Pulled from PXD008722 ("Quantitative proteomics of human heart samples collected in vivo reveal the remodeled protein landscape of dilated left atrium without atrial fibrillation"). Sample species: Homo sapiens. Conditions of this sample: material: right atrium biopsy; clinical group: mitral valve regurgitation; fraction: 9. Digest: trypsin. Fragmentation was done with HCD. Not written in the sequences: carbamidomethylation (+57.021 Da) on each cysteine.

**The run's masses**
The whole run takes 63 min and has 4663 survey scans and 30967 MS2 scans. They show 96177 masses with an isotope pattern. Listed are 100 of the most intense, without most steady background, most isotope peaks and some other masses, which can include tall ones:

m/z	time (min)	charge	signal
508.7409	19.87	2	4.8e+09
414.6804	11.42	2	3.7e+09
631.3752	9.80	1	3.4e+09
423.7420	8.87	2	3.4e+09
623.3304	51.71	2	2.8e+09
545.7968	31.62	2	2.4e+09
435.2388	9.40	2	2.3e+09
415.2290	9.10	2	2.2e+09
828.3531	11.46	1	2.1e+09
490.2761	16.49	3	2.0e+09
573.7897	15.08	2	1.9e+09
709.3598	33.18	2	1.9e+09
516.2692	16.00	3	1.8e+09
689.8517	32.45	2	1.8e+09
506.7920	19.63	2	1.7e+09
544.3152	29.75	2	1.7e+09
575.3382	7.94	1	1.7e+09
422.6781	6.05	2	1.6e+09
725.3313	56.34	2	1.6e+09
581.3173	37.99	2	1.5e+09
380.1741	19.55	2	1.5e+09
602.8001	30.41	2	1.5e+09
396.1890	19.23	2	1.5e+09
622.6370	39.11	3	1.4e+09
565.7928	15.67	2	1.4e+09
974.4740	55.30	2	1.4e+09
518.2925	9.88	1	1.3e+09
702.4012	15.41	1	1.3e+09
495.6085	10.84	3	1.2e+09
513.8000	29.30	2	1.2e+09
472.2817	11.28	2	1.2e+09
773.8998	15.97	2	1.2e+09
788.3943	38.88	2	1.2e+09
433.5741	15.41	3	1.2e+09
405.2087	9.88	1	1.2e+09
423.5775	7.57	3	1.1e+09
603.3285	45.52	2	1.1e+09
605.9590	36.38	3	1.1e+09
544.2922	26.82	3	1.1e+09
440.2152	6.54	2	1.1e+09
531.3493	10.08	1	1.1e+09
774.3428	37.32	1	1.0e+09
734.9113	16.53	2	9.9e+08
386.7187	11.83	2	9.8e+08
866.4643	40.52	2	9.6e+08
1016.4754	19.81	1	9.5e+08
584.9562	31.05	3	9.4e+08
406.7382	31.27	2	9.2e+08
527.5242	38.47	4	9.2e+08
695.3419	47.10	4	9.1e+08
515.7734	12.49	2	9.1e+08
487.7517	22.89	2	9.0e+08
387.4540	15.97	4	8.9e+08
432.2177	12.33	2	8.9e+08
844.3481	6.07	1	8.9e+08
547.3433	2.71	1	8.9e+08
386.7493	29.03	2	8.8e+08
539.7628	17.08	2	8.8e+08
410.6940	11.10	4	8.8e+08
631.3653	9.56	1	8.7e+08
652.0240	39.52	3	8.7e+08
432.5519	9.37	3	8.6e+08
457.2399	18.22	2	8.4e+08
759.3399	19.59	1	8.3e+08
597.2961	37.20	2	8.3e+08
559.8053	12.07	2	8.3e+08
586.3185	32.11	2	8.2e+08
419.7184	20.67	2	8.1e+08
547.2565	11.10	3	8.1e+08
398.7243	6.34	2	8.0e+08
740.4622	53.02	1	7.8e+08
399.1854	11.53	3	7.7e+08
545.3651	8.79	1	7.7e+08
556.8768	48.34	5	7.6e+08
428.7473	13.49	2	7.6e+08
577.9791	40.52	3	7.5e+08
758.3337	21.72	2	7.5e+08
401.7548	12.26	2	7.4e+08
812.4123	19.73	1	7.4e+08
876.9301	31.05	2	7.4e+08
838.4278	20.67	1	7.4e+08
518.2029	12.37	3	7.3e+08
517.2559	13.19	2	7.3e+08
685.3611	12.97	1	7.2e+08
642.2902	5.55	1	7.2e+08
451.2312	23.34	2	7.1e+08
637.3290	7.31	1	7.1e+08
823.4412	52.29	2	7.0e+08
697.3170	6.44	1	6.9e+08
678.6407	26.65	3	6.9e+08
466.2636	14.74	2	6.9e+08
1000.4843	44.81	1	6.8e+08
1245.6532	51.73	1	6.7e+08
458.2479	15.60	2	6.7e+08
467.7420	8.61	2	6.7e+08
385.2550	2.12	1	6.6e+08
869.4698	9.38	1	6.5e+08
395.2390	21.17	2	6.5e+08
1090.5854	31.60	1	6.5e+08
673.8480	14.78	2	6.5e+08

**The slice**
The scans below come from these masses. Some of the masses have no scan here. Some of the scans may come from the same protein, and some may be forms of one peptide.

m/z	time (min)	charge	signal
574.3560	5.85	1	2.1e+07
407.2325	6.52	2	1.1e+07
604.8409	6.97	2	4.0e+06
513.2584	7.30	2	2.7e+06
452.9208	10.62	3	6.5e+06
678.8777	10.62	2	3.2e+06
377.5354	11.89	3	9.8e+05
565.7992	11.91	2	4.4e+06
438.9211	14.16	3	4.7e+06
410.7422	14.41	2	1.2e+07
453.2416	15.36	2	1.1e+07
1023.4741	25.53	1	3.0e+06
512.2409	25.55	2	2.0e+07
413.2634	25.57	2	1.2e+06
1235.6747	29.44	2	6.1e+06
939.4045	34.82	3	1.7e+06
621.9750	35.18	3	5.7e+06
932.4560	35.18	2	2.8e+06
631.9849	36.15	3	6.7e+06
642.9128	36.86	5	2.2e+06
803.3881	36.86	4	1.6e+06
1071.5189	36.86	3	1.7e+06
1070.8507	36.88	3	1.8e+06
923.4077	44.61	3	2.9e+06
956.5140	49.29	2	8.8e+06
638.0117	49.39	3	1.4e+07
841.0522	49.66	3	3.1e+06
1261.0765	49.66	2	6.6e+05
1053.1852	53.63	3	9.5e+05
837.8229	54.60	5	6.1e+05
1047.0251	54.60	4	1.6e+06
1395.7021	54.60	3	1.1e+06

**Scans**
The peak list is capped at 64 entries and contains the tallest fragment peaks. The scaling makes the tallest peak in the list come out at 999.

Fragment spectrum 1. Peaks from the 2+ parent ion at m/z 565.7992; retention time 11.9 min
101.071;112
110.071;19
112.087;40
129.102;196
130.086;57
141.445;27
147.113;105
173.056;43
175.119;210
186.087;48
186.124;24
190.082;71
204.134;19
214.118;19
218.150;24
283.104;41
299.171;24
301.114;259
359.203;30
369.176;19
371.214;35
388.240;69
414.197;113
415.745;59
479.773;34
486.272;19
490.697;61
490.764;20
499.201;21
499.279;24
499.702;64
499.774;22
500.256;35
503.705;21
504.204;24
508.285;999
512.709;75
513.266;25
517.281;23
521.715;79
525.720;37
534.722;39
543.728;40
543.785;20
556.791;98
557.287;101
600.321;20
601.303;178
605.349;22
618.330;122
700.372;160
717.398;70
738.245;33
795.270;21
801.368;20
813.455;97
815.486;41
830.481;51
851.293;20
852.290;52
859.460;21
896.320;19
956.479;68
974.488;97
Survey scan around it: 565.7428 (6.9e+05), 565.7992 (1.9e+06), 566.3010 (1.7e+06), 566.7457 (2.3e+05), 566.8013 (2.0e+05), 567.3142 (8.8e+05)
ID: DGQLVTEGRR 99%
Source protein: Obscurin (OBSCN, Q5VST9)
Fragment assignments:
175.119,y1
388.240,y3
517.281,y4
618.330,y5
717.398,y6
359.203,y6++
830.481,y7
415.745,y7++
479.773,y8++
508.285,y9++
173.056,b2
301.114,b3
414.197,b4
513.266,b5
956.479,b9
371.214,y3-NH3
500.256,y4-NH3
600.321,y5-H2O
601.303,y5-NH3
700.372,y6-NH3
813.455,y7-NH3
499.774,y9-NH3++
283.104,b3-H2O
556.791,parent-H2O++
557.287,parent-NH3++
186.087,internal GQ
299.171,internal GQL
101.071,imm(Q)
112.087,imm(R-NH3)

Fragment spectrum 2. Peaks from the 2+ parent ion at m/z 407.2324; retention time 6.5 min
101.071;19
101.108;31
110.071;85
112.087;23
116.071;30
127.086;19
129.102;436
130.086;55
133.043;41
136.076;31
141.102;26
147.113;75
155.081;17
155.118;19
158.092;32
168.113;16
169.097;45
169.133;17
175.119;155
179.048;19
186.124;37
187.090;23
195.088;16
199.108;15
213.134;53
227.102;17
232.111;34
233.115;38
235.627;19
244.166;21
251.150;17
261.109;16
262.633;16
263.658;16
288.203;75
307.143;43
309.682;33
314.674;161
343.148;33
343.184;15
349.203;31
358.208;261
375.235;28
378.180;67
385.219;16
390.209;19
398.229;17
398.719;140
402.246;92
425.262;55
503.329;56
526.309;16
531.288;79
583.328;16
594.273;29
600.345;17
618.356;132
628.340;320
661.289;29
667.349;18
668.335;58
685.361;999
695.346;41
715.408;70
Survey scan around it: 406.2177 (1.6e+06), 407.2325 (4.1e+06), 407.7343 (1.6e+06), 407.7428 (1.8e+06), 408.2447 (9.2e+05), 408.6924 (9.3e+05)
ID: KGPENLR 99%
Source protein: Obscurin (OBSCN, Q5VST9)
Fragment assignments:
175.119,y1
288.203,y2
402.246,y3
531.288,y4
628.340,y5
314.674,y5++
685.361,y6
343.184,y6++
186.124,b2
158.092,y1-NH3
385.219,y3-NH3
667.349,y6-H2O
668.335,y6-NH3
168.113,b2-H2O
169.097,b2-NH3
101.108,a1
398.229,parent-H2O++
398.719,parent-NH3++
127.086,internal GP-CO
155.081,internal GP
199.108,internal PE-CO
227.102,internal PE
112.087,imm(R-NH3)

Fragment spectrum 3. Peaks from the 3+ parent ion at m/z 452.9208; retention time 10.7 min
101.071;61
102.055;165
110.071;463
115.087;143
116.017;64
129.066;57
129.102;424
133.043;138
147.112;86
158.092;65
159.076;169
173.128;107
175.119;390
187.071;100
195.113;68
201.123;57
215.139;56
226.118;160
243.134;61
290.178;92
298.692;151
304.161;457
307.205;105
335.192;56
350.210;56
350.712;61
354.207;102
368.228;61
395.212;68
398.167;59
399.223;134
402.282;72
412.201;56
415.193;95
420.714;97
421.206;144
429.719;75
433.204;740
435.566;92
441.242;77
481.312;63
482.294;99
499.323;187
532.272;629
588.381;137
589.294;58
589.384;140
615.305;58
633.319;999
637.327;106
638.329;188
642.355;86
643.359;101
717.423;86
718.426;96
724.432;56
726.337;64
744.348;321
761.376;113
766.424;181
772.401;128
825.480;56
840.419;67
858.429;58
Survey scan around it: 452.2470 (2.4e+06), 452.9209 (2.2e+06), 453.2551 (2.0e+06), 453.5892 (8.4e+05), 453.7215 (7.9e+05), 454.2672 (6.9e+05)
ID: KKLEPQTVEER 99%
Source protein: Obscurin (OBSCN, Q5VST9)
Fragment assignments:
175.119,y1
304.161,y2
433.204,y3
532.272,y4
633.319,y5
761.376,y6
858.429,y7
429.719,y7++
129.102,b2++
499.323,b4
298.692,b5++
724.432,b6
825.480,b7
158.092,y1-NH3
415.193,y3-H2O
615.305,y5-H2O
744.348,y6-NH3
840.419,y7-H2O
420.714,y7-H2O++
421.206,y7-NH3++
481.312,b4-H2O
482.294,b4-NH3
290.178,b5-NH3++
354.207,b6-NH3++
173.128,internal TV-CO
201.123,internal TV
215.139,internal LE-CO
226.118,internal PQ
243.134,internal LE
101.071,imm(Q)
102.055,imm(E)

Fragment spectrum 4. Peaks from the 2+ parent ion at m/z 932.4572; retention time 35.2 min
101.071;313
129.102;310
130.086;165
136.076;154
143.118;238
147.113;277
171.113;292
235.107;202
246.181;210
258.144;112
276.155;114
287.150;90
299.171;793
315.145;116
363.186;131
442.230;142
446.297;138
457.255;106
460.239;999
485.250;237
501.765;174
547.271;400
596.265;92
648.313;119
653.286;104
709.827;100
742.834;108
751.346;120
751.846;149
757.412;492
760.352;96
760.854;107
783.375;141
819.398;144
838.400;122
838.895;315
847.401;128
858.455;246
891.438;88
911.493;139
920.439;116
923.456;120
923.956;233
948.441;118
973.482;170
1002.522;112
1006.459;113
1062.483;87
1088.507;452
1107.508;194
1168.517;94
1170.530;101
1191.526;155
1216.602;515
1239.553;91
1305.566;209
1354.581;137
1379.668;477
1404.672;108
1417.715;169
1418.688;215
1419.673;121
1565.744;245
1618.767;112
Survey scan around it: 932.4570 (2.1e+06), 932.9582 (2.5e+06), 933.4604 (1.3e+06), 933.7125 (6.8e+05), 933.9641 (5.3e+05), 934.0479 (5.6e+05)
ID: AVQWYKDDTPLSPSEK 99%
Source protein: Obscurin (OBSCN, Q5VST9)
Fragment assignments:
147.113,y1
276.155,y2
363.186,y3
460.239,y4
547.271,y5
757.412,y7
858.455,y8
973.482,y9
1088.507,y10
1216.602,y11
1379.668,y12
1565.744,y13
783.375,y13++
847.401,y14++
171.113,b2
299.171,b3
485.250,b4
648.313,b5
891.438,b7
1006.459,b8
1107.508,b9
1404.672,b12
129.102,y1-H2O
130.086,y1-NH3
258.144,y2-H2O
442.230,y4-H2O
838.400,y14-H2O++
838.895,y14-NH3++
143.118,a2
457.255,a4
923.456,parent-H2O++
287.150,internal QW-CO
315.145,internal QW
101.071,imm(Q)
136.076,imm(Y)
923.956,parent-H2O++ isotope
Probably mixed in: RVTFEADENENITVVK, charge 2, m/z 932.48; its peaks: y2 246.181, y4 446.297, b7 819.398, b8 948.441, b9 1062.483, b10 1191.526, b11 1305.566, b14 1618.767

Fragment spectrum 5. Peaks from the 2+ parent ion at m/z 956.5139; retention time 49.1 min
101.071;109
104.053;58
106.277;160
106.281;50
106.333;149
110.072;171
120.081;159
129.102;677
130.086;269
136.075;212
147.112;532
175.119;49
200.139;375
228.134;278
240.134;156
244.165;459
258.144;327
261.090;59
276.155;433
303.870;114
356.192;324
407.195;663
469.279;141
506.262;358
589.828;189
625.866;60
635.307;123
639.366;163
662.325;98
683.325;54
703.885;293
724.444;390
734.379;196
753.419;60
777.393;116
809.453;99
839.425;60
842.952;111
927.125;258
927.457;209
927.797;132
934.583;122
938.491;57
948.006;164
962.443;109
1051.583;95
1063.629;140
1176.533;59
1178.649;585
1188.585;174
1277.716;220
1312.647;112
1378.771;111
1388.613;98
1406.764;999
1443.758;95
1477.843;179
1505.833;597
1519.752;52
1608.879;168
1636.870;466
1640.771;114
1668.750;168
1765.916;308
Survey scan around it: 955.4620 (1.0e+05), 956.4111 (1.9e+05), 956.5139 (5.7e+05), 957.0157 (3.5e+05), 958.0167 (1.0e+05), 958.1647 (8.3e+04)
ID: NIQIVRPLEDVEVMEK 99%
Source protein: a variant or close relative of Obscurin (OBSCN, Q5VST9)
Fragment assignments:
147.112,y1
276.155,y2
407.195,y3
506.262,y4
635.307,y5
734.379,y6
1188.585,y10
1443.758,y12
842.952,y14++
228.134,b2
356.192,b3
469.279,b4
724.444,b6
934.583,b8
1063.629,b9
1178.649,b10
589.828,b10++
1277.716,b11
639.366,b11++
1406.764,b12
703.885,b12++
1505.833,b13
753.419,b13++
1636.870,b14
1765.916,b15
129.102,y1-H2O
130.086,y1-NH3
258.144,y2-H2O
200.139,a2
1378.771,a12
1477.843,a13
1608.879,a14
948.006,parent-NH3++
261.090,internal ME
683.325,internal PLEDVE
101.071,imm(Q)
104.053,imm(M)

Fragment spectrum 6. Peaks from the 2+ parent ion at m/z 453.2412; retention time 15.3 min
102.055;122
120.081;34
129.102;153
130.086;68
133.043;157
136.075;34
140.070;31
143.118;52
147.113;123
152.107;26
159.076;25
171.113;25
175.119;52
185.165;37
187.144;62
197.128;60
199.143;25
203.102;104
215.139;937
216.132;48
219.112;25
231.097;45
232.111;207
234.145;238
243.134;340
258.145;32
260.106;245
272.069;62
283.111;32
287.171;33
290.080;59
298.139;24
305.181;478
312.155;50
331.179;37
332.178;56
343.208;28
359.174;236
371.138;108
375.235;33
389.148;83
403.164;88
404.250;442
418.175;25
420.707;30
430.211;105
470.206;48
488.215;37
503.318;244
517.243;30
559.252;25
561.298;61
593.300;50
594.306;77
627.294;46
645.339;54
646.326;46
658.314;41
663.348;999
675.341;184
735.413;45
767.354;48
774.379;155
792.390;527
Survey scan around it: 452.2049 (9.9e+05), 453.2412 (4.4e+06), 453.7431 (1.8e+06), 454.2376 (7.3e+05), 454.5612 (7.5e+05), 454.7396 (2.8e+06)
ID: LECVVASK 99%
Source protein: Obscurin (OBSCN, Q5VST9)
Fragment assignments:
147.113,y1
234.145,y2
305.181,y3
404.250,y4
503.318,y5
663.348,y6
332.178,y6++
792.390,y7
243.134,b2
403.164,b3
129.102,y1-H2O
130.086,y1-NH3
216.132,y2-H2O
287.171,y3-H2O
645.339,y6-H2O
646.326,y6-NH3
774.379,y7-H2O
215.139,a2
143.118,internal VA-CO
159.076,internal AS
171.113,internal VA
199.143,internal VV
232.111,internal CV-CO
258.145,internal VAS
260.106,internal CV
272.069,internal EC-H2O
290.080,internal EC
359.174,internal CVV
371.138,internal ECV-H2O
389.148,internal ECV
430.211,internal CVVA
488.215,internal ECVV
102.055,imm(E)
133.043,imm(C(cam))

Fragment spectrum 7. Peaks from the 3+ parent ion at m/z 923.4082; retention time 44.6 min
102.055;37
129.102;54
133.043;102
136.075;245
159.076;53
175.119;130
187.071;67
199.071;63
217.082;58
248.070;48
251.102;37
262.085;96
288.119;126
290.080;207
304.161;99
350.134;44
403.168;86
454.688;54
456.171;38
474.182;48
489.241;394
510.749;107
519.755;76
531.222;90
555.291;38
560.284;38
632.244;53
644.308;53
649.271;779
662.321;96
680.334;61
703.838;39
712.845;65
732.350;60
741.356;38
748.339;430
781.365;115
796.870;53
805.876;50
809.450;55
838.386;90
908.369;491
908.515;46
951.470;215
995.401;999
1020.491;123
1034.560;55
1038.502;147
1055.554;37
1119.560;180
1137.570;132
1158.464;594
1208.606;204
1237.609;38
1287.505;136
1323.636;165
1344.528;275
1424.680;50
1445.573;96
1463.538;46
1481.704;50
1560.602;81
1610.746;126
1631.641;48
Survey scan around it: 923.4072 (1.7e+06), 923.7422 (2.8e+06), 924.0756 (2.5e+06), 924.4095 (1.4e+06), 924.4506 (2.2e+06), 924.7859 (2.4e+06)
ID: CELQIHGLSVADTGEYSCVCGQER 99%
Source protein: Obscurin (OBSCN, Q5VST9)
Fragment assignments:
175.119,y1
304.161,y2
489.241,y4
649.271,y5
748.339,y6
908.369,y7
454.688,y7++
995.401,y8
1158.464,y9
1287.505,y10
1344.528,y11
1445.573,y12
1560.602,y13
1631.641,y14
290.080,b2
403.168,b3
531.222,b4
644.308,b5
781.365,b6
838.386,b7
951.470,b8
1038.502,b9
519.755,b9++
1137.570,b10
1208.606,b11
1323.636,b12
662.321,b12++
1424.680,b13
712.845,b13++
1481.704,b14
741.356,b14++
1610.746,b15
805.876,b15++
632.244,y5-NH3
1020.491,b9-H2O
510.749,b9-H2O++
1119.560,b10-H2O
560.284,b10-H2O++
703.838,b13-H2O++
732.350,b14-H2O++
796.870,b15-H2O++
133.043,a1
262.085,a2
159.076,internal TG
187.071,internal AD
199.071,internal DT-H2O
217.082,internal DT
248.070,internal SC
251.102,internal YS
288.119,internal ADT
350.134,internal GEY
102.055,imm(E)
136.075,imm(Y)

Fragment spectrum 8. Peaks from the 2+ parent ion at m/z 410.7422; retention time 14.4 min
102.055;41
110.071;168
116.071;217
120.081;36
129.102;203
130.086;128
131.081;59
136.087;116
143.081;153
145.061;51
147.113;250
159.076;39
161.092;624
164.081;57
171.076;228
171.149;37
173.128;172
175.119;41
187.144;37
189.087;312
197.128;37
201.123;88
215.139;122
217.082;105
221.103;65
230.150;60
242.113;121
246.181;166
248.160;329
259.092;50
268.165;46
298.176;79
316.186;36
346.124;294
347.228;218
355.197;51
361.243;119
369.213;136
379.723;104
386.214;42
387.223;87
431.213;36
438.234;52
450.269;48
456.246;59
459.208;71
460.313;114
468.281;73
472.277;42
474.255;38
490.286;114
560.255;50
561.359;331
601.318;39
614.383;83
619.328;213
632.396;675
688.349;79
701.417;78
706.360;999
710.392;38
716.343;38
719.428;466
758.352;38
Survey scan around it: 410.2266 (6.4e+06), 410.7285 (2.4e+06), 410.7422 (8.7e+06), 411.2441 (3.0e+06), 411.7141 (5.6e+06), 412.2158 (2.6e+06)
ID: TSATLTVK 99%
Source protein: Obscurin (OBSCN, Q5VST9)
Fragment assignments:
147.113,y1
246.181,y2
347.228,y3
460.313,y4
561.359,y5
632.396,y6
719.428,y7
189.087,b2
474.255,b5
129.102,y1-H2O
130.086,y1-NH3
614.383,y6-H2O
701.417,y7-H2O
171.076,b2-H2O
242.113,b3-H2O
456.246,b5-H2O
161.092,a2
131.081,internal SA-CO
159.076,internal SA
173.128,internal TV-CO
187.144,internal TL-CO
197.128,internal TL-H2O
201.123,internal TV
215.139,internal TL
298.176,internal TLT-H2O
316.186,internal TLT
387.223,internal ATLT

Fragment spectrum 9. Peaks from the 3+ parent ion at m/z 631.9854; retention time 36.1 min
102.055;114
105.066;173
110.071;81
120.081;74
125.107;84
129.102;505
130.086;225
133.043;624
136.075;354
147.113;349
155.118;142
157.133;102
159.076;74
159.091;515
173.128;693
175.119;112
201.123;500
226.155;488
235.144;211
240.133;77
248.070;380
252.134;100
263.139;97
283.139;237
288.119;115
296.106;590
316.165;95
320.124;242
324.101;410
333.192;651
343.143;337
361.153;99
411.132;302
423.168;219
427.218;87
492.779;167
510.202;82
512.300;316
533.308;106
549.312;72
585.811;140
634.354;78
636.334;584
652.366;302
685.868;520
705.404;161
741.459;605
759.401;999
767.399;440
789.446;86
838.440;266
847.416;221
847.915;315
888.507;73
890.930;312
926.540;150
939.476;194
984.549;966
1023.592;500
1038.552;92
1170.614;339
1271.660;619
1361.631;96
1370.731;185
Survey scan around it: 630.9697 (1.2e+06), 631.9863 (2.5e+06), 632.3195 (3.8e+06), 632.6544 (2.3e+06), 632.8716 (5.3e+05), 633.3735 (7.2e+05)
ID: LSCYVTGEPKPETVWK 99%
Source protein: Obscurin (OBSCN, Q5VST9)
Fragment assignments:
147.113,y1
333.192,y2
533.308,y4
759.401,y6
984.549,y8
492.779,y8++
1170.614,y10
585.811,y10++
1271.660,y11
636.334,y11++
1370.731,y12
685.868,y12++
767.399,y13++
847.416,y14++
890.930,y15++
201.123,b2
361.153,b3
1361.631,b12
129.102,y1-H2O
130.086,y1-NH3
316.165,y2-NH3
343.143,b3-H2O
173.128,a2
159.076,internal TG
226.155,internal PK
235.144,internal YV-CO
248.070,internal SC
263.139,internal YV
288.119,internal TGE
296.106,internal CY-CO
324.101,internal CY
411.132,internal SCY
423.168,internal CYV
427.218,internal PETV
510.202,internal SCYV
652.366,internal PKPETV
102.055,imm(E)
133.043,imm(C(cam))
136.075,imm(Y)
159.091,imm(W)
847.915,y14++ isotope

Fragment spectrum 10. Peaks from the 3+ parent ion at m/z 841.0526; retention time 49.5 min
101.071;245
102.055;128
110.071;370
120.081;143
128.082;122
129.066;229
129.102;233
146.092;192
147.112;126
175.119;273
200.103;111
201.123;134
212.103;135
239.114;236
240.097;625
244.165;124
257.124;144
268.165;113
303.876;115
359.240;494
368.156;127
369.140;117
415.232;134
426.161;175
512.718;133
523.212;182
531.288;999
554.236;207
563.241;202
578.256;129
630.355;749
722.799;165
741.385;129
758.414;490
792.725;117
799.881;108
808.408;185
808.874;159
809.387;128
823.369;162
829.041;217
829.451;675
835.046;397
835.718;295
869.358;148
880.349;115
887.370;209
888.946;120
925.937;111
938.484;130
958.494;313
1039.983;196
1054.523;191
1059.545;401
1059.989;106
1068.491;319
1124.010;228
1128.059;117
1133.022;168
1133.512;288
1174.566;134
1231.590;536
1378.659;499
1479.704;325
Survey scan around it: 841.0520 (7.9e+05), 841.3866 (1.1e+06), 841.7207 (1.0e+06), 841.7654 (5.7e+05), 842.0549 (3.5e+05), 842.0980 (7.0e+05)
ID: QQEGPMFSHTFGDTEAQVGDALR 99%
Source protein: Obscurin (OBSCN, Q5VST9)
Fragment assignments:
175.119,y1
359.240,y3
531.288,y5
630.355,y6
758.414,y7
829.451,y8
415.232,y8++
958.494,y9
1059.545,y10
1174.566,y11
1231.590,y12
1378.659,y13
1479.704,y14
925.937,y17++
1039.983,y19++
1068.491,y20++
1133.022,y21++
257.124,b2
741.385,y7-NH3
799.881,y15-H2O++
1059.989,y20-NH3++
1124.010,y21-H2O++
239.114,b2-H2O
240.097,b2-NH3
368.156,b3-H2O
369.140,b3-NH3
426.161,b4-NH3
523.212,b5-NH3
887.370,b8-H2O
512.718,b9-H2O++
563.241,b10-H2O++
722.799,b13-H2O++
101.071,a1
835.046,parent-H2O+++
200.103,internal AQ
102.055,imm(E)
110.071,imm(H)
120.081,imm(F)

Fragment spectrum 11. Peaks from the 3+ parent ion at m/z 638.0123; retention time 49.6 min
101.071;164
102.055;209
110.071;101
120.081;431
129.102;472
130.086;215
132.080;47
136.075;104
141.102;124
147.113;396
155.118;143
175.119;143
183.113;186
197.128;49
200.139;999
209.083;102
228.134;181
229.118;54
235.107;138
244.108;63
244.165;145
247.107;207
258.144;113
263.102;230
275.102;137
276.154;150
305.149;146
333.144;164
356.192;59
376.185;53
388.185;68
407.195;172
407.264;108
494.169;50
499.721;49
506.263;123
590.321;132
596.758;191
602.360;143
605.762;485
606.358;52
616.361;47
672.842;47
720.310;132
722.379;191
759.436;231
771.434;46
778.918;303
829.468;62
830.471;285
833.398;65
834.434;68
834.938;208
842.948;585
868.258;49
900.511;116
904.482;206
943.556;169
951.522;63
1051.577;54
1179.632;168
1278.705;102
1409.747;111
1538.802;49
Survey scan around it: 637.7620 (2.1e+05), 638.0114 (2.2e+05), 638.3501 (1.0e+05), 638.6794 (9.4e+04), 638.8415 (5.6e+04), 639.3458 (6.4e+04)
Same neutral mass as scan 5, in a different charge state and at about the same time. Recurring here: scan 5's b2, b3, y1, y2, y3, y4 and y14++.
ID: NIQIVRPLEDVEVMEK 99%
Source protein: a variant or close relative of Obscurin (OBSCN, Q5VST9)
Fragment assignments:
147.113,y1
276.154,y2
407.195,y3
506.263,y4
672.842,y11++
722.379,y12++
778.918,y13++
842.948,y14++
228.134,b2
356.192,b3
129.102,y1-H2O
130.086,y1-NH3
258.144,y2-H2O
834.434,y14-NH3++
200.139,a2
101.071,imm(Q)
102.055,imm(E)

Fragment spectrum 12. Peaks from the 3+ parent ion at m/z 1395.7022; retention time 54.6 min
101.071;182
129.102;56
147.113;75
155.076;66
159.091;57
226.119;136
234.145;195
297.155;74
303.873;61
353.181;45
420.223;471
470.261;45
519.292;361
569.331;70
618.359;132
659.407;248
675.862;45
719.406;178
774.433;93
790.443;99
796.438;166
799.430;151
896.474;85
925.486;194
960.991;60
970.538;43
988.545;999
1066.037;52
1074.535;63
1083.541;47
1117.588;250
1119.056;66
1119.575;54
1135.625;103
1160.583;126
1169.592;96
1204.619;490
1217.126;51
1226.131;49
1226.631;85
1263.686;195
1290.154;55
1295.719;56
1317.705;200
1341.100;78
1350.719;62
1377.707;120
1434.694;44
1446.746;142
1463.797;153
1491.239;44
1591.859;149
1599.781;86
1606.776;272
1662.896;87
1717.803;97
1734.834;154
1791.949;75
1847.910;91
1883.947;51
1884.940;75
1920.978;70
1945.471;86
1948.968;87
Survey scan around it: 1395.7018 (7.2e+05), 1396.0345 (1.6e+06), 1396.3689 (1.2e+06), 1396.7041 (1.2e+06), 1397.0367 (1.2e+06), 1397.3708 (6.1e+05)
ID: APQPVFREPLQSLQAEEGSTATLQCELSEPTATVVWSK 99%
Source protein: Obscurin (OBSCN, Q5VST9)
Fragment assignments:
147.113,y1
234.145,y2
420.223,y3
519.292,y4
618.359,y5
719.406,y6
790.443,y7
988.545,y9
1117.588,y10
1204.619,y11
1317.705,y12
1446.746,y13
1606.776,y14
1734.834,y15
1847.910,y16
1948.968,y17
297.155,b3
796.438,b7
925.486,b8
1135.625,b10
1263.686,b11
1350.719,b12
675.862,b12++
1463.797,b13
1591.859,b14
1662.896,b15
1791.949,b16
896.474,b16++
1920.978,b17
960.991,b17++
1083.541,b20++
1119.056,b21++
1169.592,b22++
1226.131,b23++
1290.154,b24++
1434.694,b26++
1491.239,b27++
129.102,y1-H2O
970.538,y9-H2O
1717.803,y15-NH3
1074.535,b20-H2O++
1160.583,b22-H2O++
1217.126,b23-H2O++
226.119,internal PQ
470.261,internal PTATV
569.331,internal PTATVV
101.071,imm(Q)
159.091,imm(W)
1226.631,b23++ isotope

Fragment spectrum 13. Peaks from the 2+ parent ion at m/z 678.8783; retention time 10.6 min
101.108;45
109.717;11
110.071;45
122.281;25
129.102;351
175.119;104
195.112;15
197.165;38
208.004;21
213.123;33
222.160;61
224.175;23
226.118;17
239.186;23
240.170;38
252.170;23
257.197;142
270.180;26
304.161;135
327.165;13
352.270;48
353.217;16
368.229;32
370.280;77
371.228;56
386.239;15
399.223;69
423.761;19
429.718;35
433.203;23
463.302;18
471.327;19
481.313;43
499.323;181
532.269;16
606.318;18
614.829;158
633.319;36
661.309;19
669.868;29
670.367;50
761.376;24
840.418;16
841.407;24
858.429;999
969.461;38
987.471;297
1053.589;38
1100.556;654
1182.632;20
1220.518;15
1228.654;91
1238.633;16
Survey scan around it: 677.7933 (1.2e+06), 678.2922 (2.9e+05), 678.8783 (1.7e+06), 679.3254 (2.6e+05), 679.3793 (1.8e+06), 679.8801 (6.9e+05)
The same neutral mass as scan 3, in a different charge state and at about the same time. Recurring here: scan 3's y1, y2, y3, y4, y5, y6, y7 and y7++.
ID: KKLEPQTVEER 99%
Source protein: Obscurin (OBSCN, Q5VST9)
Fragment assignments:
175.119,y1
304.161,y2
433.203,y3
532.269,y4
633.319,y5
761.376,y6
858.429,y7
429.718,y7++
987.471,y8
1100.556,y9
1228.654,y10
614.829,y10++
257.197,b2
370.280,b3
499.323,b4
1053.589,b9
1182.632,b10
840.418,y7-H2O
841.407,y7-NH3
969.461,y8-H2O
606.318,y10-NH3++
239.186,b2-H2O
240.170,b2-NH3
352.270,b3-H2O
481.313,b4-H2O
101.108,a1
471.327,a4
669.868,parent-H2O++
670.367,parent-NH3++
226.118,internal PQ
327.165,internal PQT
353.217,internal KLE-H2O
371.228,internal KLE

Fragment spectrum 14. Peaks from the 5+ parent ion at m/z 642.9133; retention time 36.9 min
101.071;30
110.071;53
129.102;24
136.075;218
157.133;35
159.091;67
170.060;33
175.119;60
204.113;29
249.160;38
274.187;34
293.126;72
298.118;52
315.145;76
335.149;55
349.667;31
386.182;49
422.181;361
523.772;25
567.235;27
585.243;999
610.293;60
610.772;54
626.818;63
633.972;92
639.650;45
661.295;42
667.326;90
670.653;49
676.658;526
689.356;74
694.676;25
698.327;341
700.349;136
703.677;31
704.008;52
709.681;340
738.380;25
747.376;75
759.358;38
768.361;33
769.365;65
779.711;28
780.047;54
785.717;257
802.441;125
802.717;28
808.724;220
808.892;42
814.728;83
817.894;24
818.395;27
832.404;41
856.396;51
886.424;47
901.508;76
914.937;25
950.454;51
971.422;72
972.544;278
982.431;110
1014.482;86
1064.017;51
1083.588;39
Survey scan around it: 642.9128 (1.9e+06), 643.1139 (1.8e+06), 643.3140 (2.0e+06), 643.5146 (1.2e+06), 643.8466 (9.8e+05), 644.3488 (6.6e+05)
ID: RHETASQGDTHTLTVHGAQVLDSAIYSCR 99%
Source protein: Obscurin (OBSCN, Q5VST9)
Fragment assignments:
175.119,y1
335.149,y2
422.181,y3
585.243,y4
293.126,y4++
698.327,y5
349.667,y5++
769.365,y6
856.396,y7
971.422,y8
982.431,b9
610.772,b11++
661.295,b12++
768.361,b14++
817.894,b15++
886.424,b16++
914.937,b17++
610.293,b17+++
950.454,b18++
633.972,b18+++
1014.482,b19++
676.658,b19+++
1064.017,b20++
709.681,b20+++
747.376,b21+++
785.717,b22+++
814.728,b23+++
567.235,y4-H2O
759.358,b14-H2O++
808.892,b15-H2O++
101.071,imm(Q)
110.071,imm(H)
136.075,imm(Y)
818.395,b15++ isotope
Probably mixed in: WQAVLAQTDVR, charge 2, m/z 643.85; its peaks: y2 274.187, b2 315.145, b3 386.182, y6 689.356, y7 802.441, y8 901.508, y9 972.544

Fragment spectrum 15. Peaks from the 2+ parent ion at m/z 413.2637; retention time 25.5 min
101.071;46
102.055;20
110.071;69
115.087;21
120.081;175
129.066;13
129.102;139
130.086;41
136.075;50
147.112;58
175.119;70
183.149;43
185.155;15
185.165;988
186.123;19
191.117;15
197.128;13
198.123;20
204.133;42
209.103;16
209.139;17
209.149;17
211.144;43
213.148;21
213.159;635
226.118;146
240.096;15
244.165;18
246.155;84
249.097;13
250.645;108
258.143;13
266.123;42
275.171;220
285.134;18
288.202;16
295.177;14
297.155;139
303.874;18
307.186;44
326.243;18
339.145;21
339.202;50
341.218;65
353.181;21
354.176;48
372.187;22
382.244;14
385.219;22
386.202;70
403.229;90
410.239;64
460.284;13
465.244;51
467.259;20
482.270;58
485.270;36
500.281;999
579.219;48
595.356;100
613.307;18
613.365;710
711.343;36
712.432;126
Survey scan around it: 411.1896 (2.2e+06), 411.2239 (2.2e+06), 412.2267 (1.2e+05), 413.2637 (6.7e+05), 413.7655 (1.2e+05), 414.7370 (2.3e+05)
ID: LVLPQAGK 99%
Source protein: Obscurin (OBSCN, Q5VST9)
Fragment assignments:
147.112,y1
204.133,y2
275.171,y3
403.229,y4
500.281,y5
250.645,y5++
613.365,y6
307.186,y6++
712.432,y7
213.159,b2
326.243,b3
129.102,y1-H2O
130.086,y1-NH3
186.123,y2-H2O
258.143,y3-NH3
385.219,y4-H2O
386.202,y4-NH3
185.165,a2
129.066,internal AG
183.149,internal LP-CO
198.123,internal PQ-CO
211.144,internal LP
226.118,internal PQ
297.155,internal PQA
339.202,internal LPQ
354.176,internal PQAG
410.239,internal LPQA
101.071,imm(Q)

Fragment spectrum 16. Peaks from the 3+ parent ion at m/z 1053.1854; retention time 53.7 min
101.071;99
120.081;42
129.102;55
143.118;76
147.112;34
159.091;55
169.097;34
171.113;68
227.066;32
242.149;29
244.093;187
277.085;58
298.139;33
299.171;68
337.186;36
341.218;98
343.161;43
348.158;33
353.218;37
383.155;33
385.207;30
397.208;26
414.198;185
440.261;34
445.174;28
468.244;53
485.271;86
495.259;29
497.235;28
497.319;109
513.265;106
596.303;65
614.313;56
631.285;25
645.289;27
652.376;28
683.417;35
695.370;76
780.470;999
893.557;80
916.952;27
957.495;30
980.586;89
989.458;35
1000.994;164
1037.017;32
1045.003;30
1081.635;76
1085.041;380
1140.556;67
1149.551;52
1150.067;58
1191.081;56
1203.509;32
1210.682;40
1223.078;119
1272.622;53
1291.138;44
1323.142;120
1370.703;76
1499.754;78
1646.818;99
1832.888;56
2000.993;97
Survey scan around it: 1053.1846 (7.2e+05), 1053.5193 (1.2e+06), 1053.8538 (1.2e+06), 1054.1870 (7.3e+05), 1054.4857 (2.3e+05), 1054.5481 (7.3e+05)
ID: GLQDVTVM(ox)EPAPAWFECETSIPSVRPPK 99%
Source protein: Obscurin (OBSCN, Q5VST9)
Fragment assignments:
147.112,y1
341.218,y3
497.319,y4
683.417,y6
780.470,y7
893.557,y8
980.586,y9
1081.635,y10
1210.682,y11
1370.703,y12
1499.754,y13
1646.818,y14
1832.888,y15
916.952,y15++
2000.993,y17
1000.994,y17++
1085.041,y19++
1223.078,y21++
1272.622,y22++
1323.142,y23++
171.113,b2
299.171,b3
414.198,b4
513.265,b5
614.313,b6
989.458,b9
129.102,y1-H2O
1140.556,y20-H2O++
1191.081,y21-CH4SO++
1291.138,y23-CH4SO++
495.259,b5-H2O
596.303,b6-H2O
695.370,b7-H2O
143.118,a2
485.271,a5
169.097,internal PA
242.149,internal LQ
244.093,internal QD
277.085,internal M(ox)E
298.139,internal EPA
337.186,internal PAPA
343.161,internal QDV
348.158,internal TVM(ox)
385.207,internal SIPS
440.261,internal PSVR
445.174,internal M(ox)EPA
631.285,internal PAWFE
101.071,imm(Q)
120.081,imm(F)
159.091,imm(W)

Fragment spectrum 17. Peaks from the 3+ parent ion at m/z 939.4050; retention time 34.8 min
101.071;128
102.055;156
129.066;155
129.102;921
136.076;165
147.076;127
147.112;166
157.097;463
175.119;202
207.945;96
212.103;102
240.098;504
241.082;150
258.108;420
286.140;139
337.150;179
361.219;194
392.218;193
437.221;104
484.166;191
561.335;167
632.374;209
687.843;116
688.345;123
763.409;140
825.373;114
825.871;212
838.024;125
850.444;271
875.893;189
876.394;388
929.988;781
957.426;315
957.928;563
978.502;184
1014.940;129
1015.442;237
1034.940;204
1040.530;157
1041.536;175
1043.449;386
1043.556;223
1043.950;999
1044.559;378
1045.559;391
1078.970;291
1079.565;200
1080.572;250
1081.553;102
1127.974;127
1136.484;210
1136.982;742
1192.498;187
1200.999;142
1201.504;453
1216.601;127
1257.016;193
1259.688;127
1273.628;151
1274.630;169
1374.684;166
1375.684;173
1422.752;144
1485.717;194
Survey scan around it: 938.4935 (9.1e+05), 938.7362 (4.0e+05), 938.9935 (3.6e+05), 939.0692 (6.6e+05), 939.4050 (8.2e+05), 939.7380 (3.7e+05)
ID: GVEQEDAGDYTCDTGHTQSMASLSVR isolated at M+2 99%
Source protein: Obscurin (OBSCN, Q5VST9)
Fragment assignments:
175.119,y1
361.219,y3
561.335,y5
632.374,y6
763.409,y7
850.444,y8
978.502,y9
1216.601,y11
1273.628,y12
1374.684,y13
687.843,y13++
825.373,y15++
875.893,y16++
957.426,y17++
1014.940,y18++
1043.449,y19++
1078.970,y20++
1136.484,y21++
1200.999,y22++
157.097,b2
286.140,b3
1034.940,y19-NH3++
1127.974,y21-NH3++
1192.498,y22-NH3++
129.102,a2
101.071,imm(Q)
102.055,imm(E)
136.076,imm(Y)
688.345,y13++ isotope
825.871,y15++ isotope
876.394,y16++ isotope
957.928,y17++ isotope
1015.442,y18++ isotope
1043.950,y19++ isotope
1136.982,y21++ isotope
1201.504,y22++ isotope
1274.630,y12 isotope
1375.684,y13 isotope

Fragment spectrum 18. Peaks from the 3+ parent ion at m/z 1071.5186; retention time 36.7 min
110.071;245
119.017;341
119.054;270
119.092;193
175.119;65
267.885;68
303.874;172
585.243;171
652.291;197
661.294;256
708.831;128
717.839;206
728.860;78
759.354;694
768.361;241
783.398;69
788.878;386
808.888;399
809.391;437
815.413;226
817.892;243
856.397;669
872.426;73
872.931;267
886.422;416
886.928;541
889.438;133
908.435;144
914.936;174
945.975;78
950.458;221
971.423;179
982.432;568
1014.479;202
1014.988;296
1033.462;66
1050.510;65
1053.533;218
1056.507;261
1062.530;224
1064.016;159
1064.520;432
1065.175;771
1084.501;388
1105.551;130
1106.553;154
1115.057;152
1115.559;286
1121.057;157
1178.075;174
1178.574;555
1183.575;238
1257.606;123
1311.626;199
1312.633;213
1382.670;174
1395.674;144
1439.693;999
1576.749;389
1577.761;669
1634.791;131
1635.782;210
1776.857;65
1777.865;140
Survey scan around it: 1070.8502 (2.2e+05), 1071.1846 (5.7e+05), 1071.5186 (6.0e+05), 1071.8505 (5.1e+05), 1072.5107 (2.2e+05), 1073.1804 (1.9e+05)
ID: RHETASQGDTHTLTVHGAQVLDSAIYSCR isolated at M+2 99%
Source protein: Obscurin (OBSCN, Q5VST9)
Fragment assignments:
175.119,y1
585.243,y4
856.397,y7
971.423,y8
1084.501,y9
1183.575,y10
1311.626,y11
1382.670,y12
1439.693,y13
1576.749,y14
788.878,y14++
1776.857,y16
1064.520,y19++
1115.057,y20++
982.432,b9
661.294,b12++
717.839,b13++
768.361,b14++
1634.791,b15
817.892,b15++
886.422,b16++
914.936,b17++
950.458,b18++
1014.479,b19++
1064.016,b20++
1178.075,b22++
1106.553,y20-NH3++
652.291,b12-H2O++
708.831,b13-H2O++
759.354,b14-H2O++
808.888,b15-H2O++
809.391,b15-NH3++
1065.175,parent-NH3+++
110.071,imm(H)
886.928,b16++ isotope
1014.988,b19++ isotope
1115.559,y20++ isotope
1178.574,b22++ isotope
1312.633,y11 isotope
1577.761,y14 isotope
1635.782,b15 isotope
1777.865,y16 isotope

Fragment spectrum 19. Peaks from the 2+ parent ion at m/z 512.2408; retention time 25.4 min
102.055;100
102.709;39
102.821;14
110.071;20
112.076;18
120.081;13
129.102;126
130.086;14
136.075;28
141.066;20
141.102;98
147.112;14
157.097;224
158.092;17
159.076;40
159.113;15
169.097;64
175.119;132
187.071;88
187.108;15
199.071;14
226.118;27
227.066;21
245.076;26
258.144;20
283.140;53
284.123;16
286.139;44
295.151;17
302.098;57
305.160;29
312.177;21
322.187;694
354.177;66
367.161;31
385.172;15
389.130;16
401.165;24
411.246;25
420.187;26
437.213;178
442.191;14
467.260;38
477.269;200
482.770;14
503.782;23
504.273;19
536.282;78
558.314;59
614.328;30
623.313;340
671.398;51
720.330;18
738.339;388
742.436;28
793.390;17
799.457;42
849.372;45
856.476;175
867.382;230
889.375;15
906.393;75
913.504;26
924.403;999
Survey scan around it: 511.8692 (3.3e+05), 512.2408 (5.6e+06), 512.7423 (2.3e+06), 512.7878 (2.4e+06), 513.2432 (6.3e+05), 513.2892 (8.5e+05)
ID: VGEDSVDFR 99%
Source protein: Obscurin (OBSCN, Q5VST9)
Fragment assignments:
175.119,y1
322.187,y2
437.213,y3
536.282,y4
623.313,y5
738.339,y6
867.382,y7
924.403,y8
157.097,b2
286.139,b3
401.165,b4
158.092,y1-NH3
305.160,y2-NH3
420.187,y3-NH3
720.330,y6-H2O
906.393,y8-H2O
129.102,a2
258.144,a3
159.076,internal GE-CO
159.113,internal SV-CO
169.097,internal SV-H2O
187.071,internal GE
187.108,internal SV
227.066,internal ED-H2O
245.076,internal ED
302.098,internal GED
389.130,internal GEDS
102.055,imm(E)
120.081,imm(F)

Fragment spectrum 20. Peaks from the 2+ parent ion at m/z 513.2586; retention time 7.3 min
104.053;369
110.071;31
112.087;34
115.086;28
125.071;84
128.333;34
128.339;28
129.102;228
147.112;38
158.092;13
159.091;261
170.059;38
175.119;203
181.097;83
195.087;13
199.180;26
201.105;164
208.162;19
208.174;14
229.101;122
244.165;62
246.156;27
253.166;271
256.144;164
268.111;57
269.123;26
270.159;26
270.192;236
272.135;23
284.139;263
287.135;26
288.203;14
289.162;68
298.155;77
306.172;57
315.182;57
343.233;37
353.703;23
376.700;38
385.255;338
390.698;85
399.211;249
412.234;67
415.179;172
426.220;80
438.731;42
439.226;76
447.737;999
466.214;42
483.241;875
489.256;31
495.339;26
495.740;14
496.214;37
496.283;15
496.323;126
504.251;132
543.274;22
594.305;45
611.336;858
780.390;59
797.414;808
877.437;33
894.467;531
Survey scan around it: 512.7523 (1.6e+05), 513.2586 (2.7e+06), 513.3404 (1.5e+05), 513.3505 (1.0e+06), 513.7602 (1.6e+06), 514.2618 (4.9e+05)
ID: MPWKGHNR 99%
Source protein: Obscurin (OBSCN, Q5VST9)
Fragment assignments:
175.119,y1
289.162,y2
426.220,y3
483.241,y4
611.336,y5
306.172,y5++
797.414,y6
399.211,y6++
894.467,y7
447.737,y7++
229.101,b2
415.179,b3
543.274,b4
158.092,y1-NH3
272.135,y2-NH3
466.214,y4-NH3
594.305,y5-NH3
780.390,y6-NH3
390.698,y6-NH3++
877.437,y7-NH3
439.226,y7-NH3++
201.105,a2
504.251,parent-H2O++
195.087,internal GH
256.144,internal PW-CO
284.139,internal PW
315.182,internal WK
412.234,internal PWK
104.053,imm(M)
110.071,imm(H)
112.087,imm(R-NH3)
159.091,imm(W)

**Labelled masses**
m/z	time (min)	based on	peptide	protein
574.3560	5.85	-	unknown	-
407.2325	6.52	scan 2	KGPENLR	OBSCN
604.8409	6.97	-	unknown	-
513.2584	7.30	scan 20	MPWKGHNR	OBSCN
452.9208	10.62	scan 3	KKLEPQTVEER	OBSCN
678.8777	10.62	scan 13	KKLEPQTVEER	OBSCN
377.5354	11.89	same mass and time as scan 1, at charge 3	DGQLVTEGRR	OBSCN
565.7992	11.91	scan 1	DGQLVTEGRR	OBSCN
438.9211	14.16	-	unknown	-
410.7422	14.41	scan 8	TSATLTVK	OBSCN
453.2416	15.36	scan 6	LECVVASK	OBSCN
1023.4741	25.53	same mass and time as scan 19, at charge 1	VGEDSVDFR	OBSCN
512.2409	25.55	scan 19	VGEDSVDFR	OBSCN
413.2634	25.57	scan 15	LVLPQAGK	OBSCN
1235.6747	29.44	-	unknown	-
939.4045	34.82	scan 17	GVEQEDAGDYTCDTGHTQSMASLSVR isolated at M+2	OBSCN
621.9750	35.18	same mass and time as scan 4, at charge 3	AVQWYKDDTPLSPSEK	OBSCN
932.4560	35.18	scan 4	AVQWYKDDTPLSPSEK	OBSCN
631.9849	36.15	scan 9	LSCYVTGEPKPETVWK	OBSCN
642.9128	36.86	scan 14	RHETASQGDTHTLTVHGAQVLDSAIYSCR	OBSCN
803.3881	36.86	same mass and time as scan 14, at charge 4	RHETASQGDTHTLTVHGAQVLDSAIYSCR	OBSCN
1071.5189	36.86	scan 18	RHETASQGDTHTLTVHGAQVLDSAIYSCR isolated at M+2	OBSCN
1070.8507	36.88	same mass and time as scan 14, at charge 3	RHETASQGDTHTLTVHGAQVLDSAIYSCR	OBSCN
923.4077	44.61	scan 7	CELQIHGLSVADTGEYSCVCGQER	OBSCN
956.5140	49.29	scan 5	NIQIVRPLEDVEVMEK	a variant or close relative of OBSCN
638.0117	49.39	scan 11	NIQIVRPLEDVEVMEK	a variant or close relative of OBSCN
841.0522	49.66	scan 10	QQEGPMFSHTFGDTEAQVGDALR	OBSCN
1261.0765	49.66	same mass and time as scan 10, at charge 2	QQEGPMFSHTFGDTEAQVGDALR	OBSCN
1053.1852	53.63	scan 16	GLQDVTVM(ox)EPAPAWFECETSIPSVRPPK	OBSCN
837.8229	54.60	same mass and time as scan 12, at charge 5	APQPVFREPLQSLQAEEGSTATLQCELSEPTATVVWSK	OBSCN
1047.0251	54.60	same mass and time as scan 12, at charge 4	APQPVFREPLQSLQAEEGSTATLQCELSEPTATVVWSK	OBSCN
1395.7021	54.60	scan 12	APQPVFREPLQSLQAEEGSTATLQCELSEPTATVVWSK	OBSCN

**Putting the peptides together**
- Scans 1, 2, 3, 4, 5, 6, 7, 8, 9, 10, 11, 12, 13, 14, 15, 16, 17, 18, 19 and 20: 17 peptides of Obscurin (OBSCN, Q5VST9) or of its close relatives.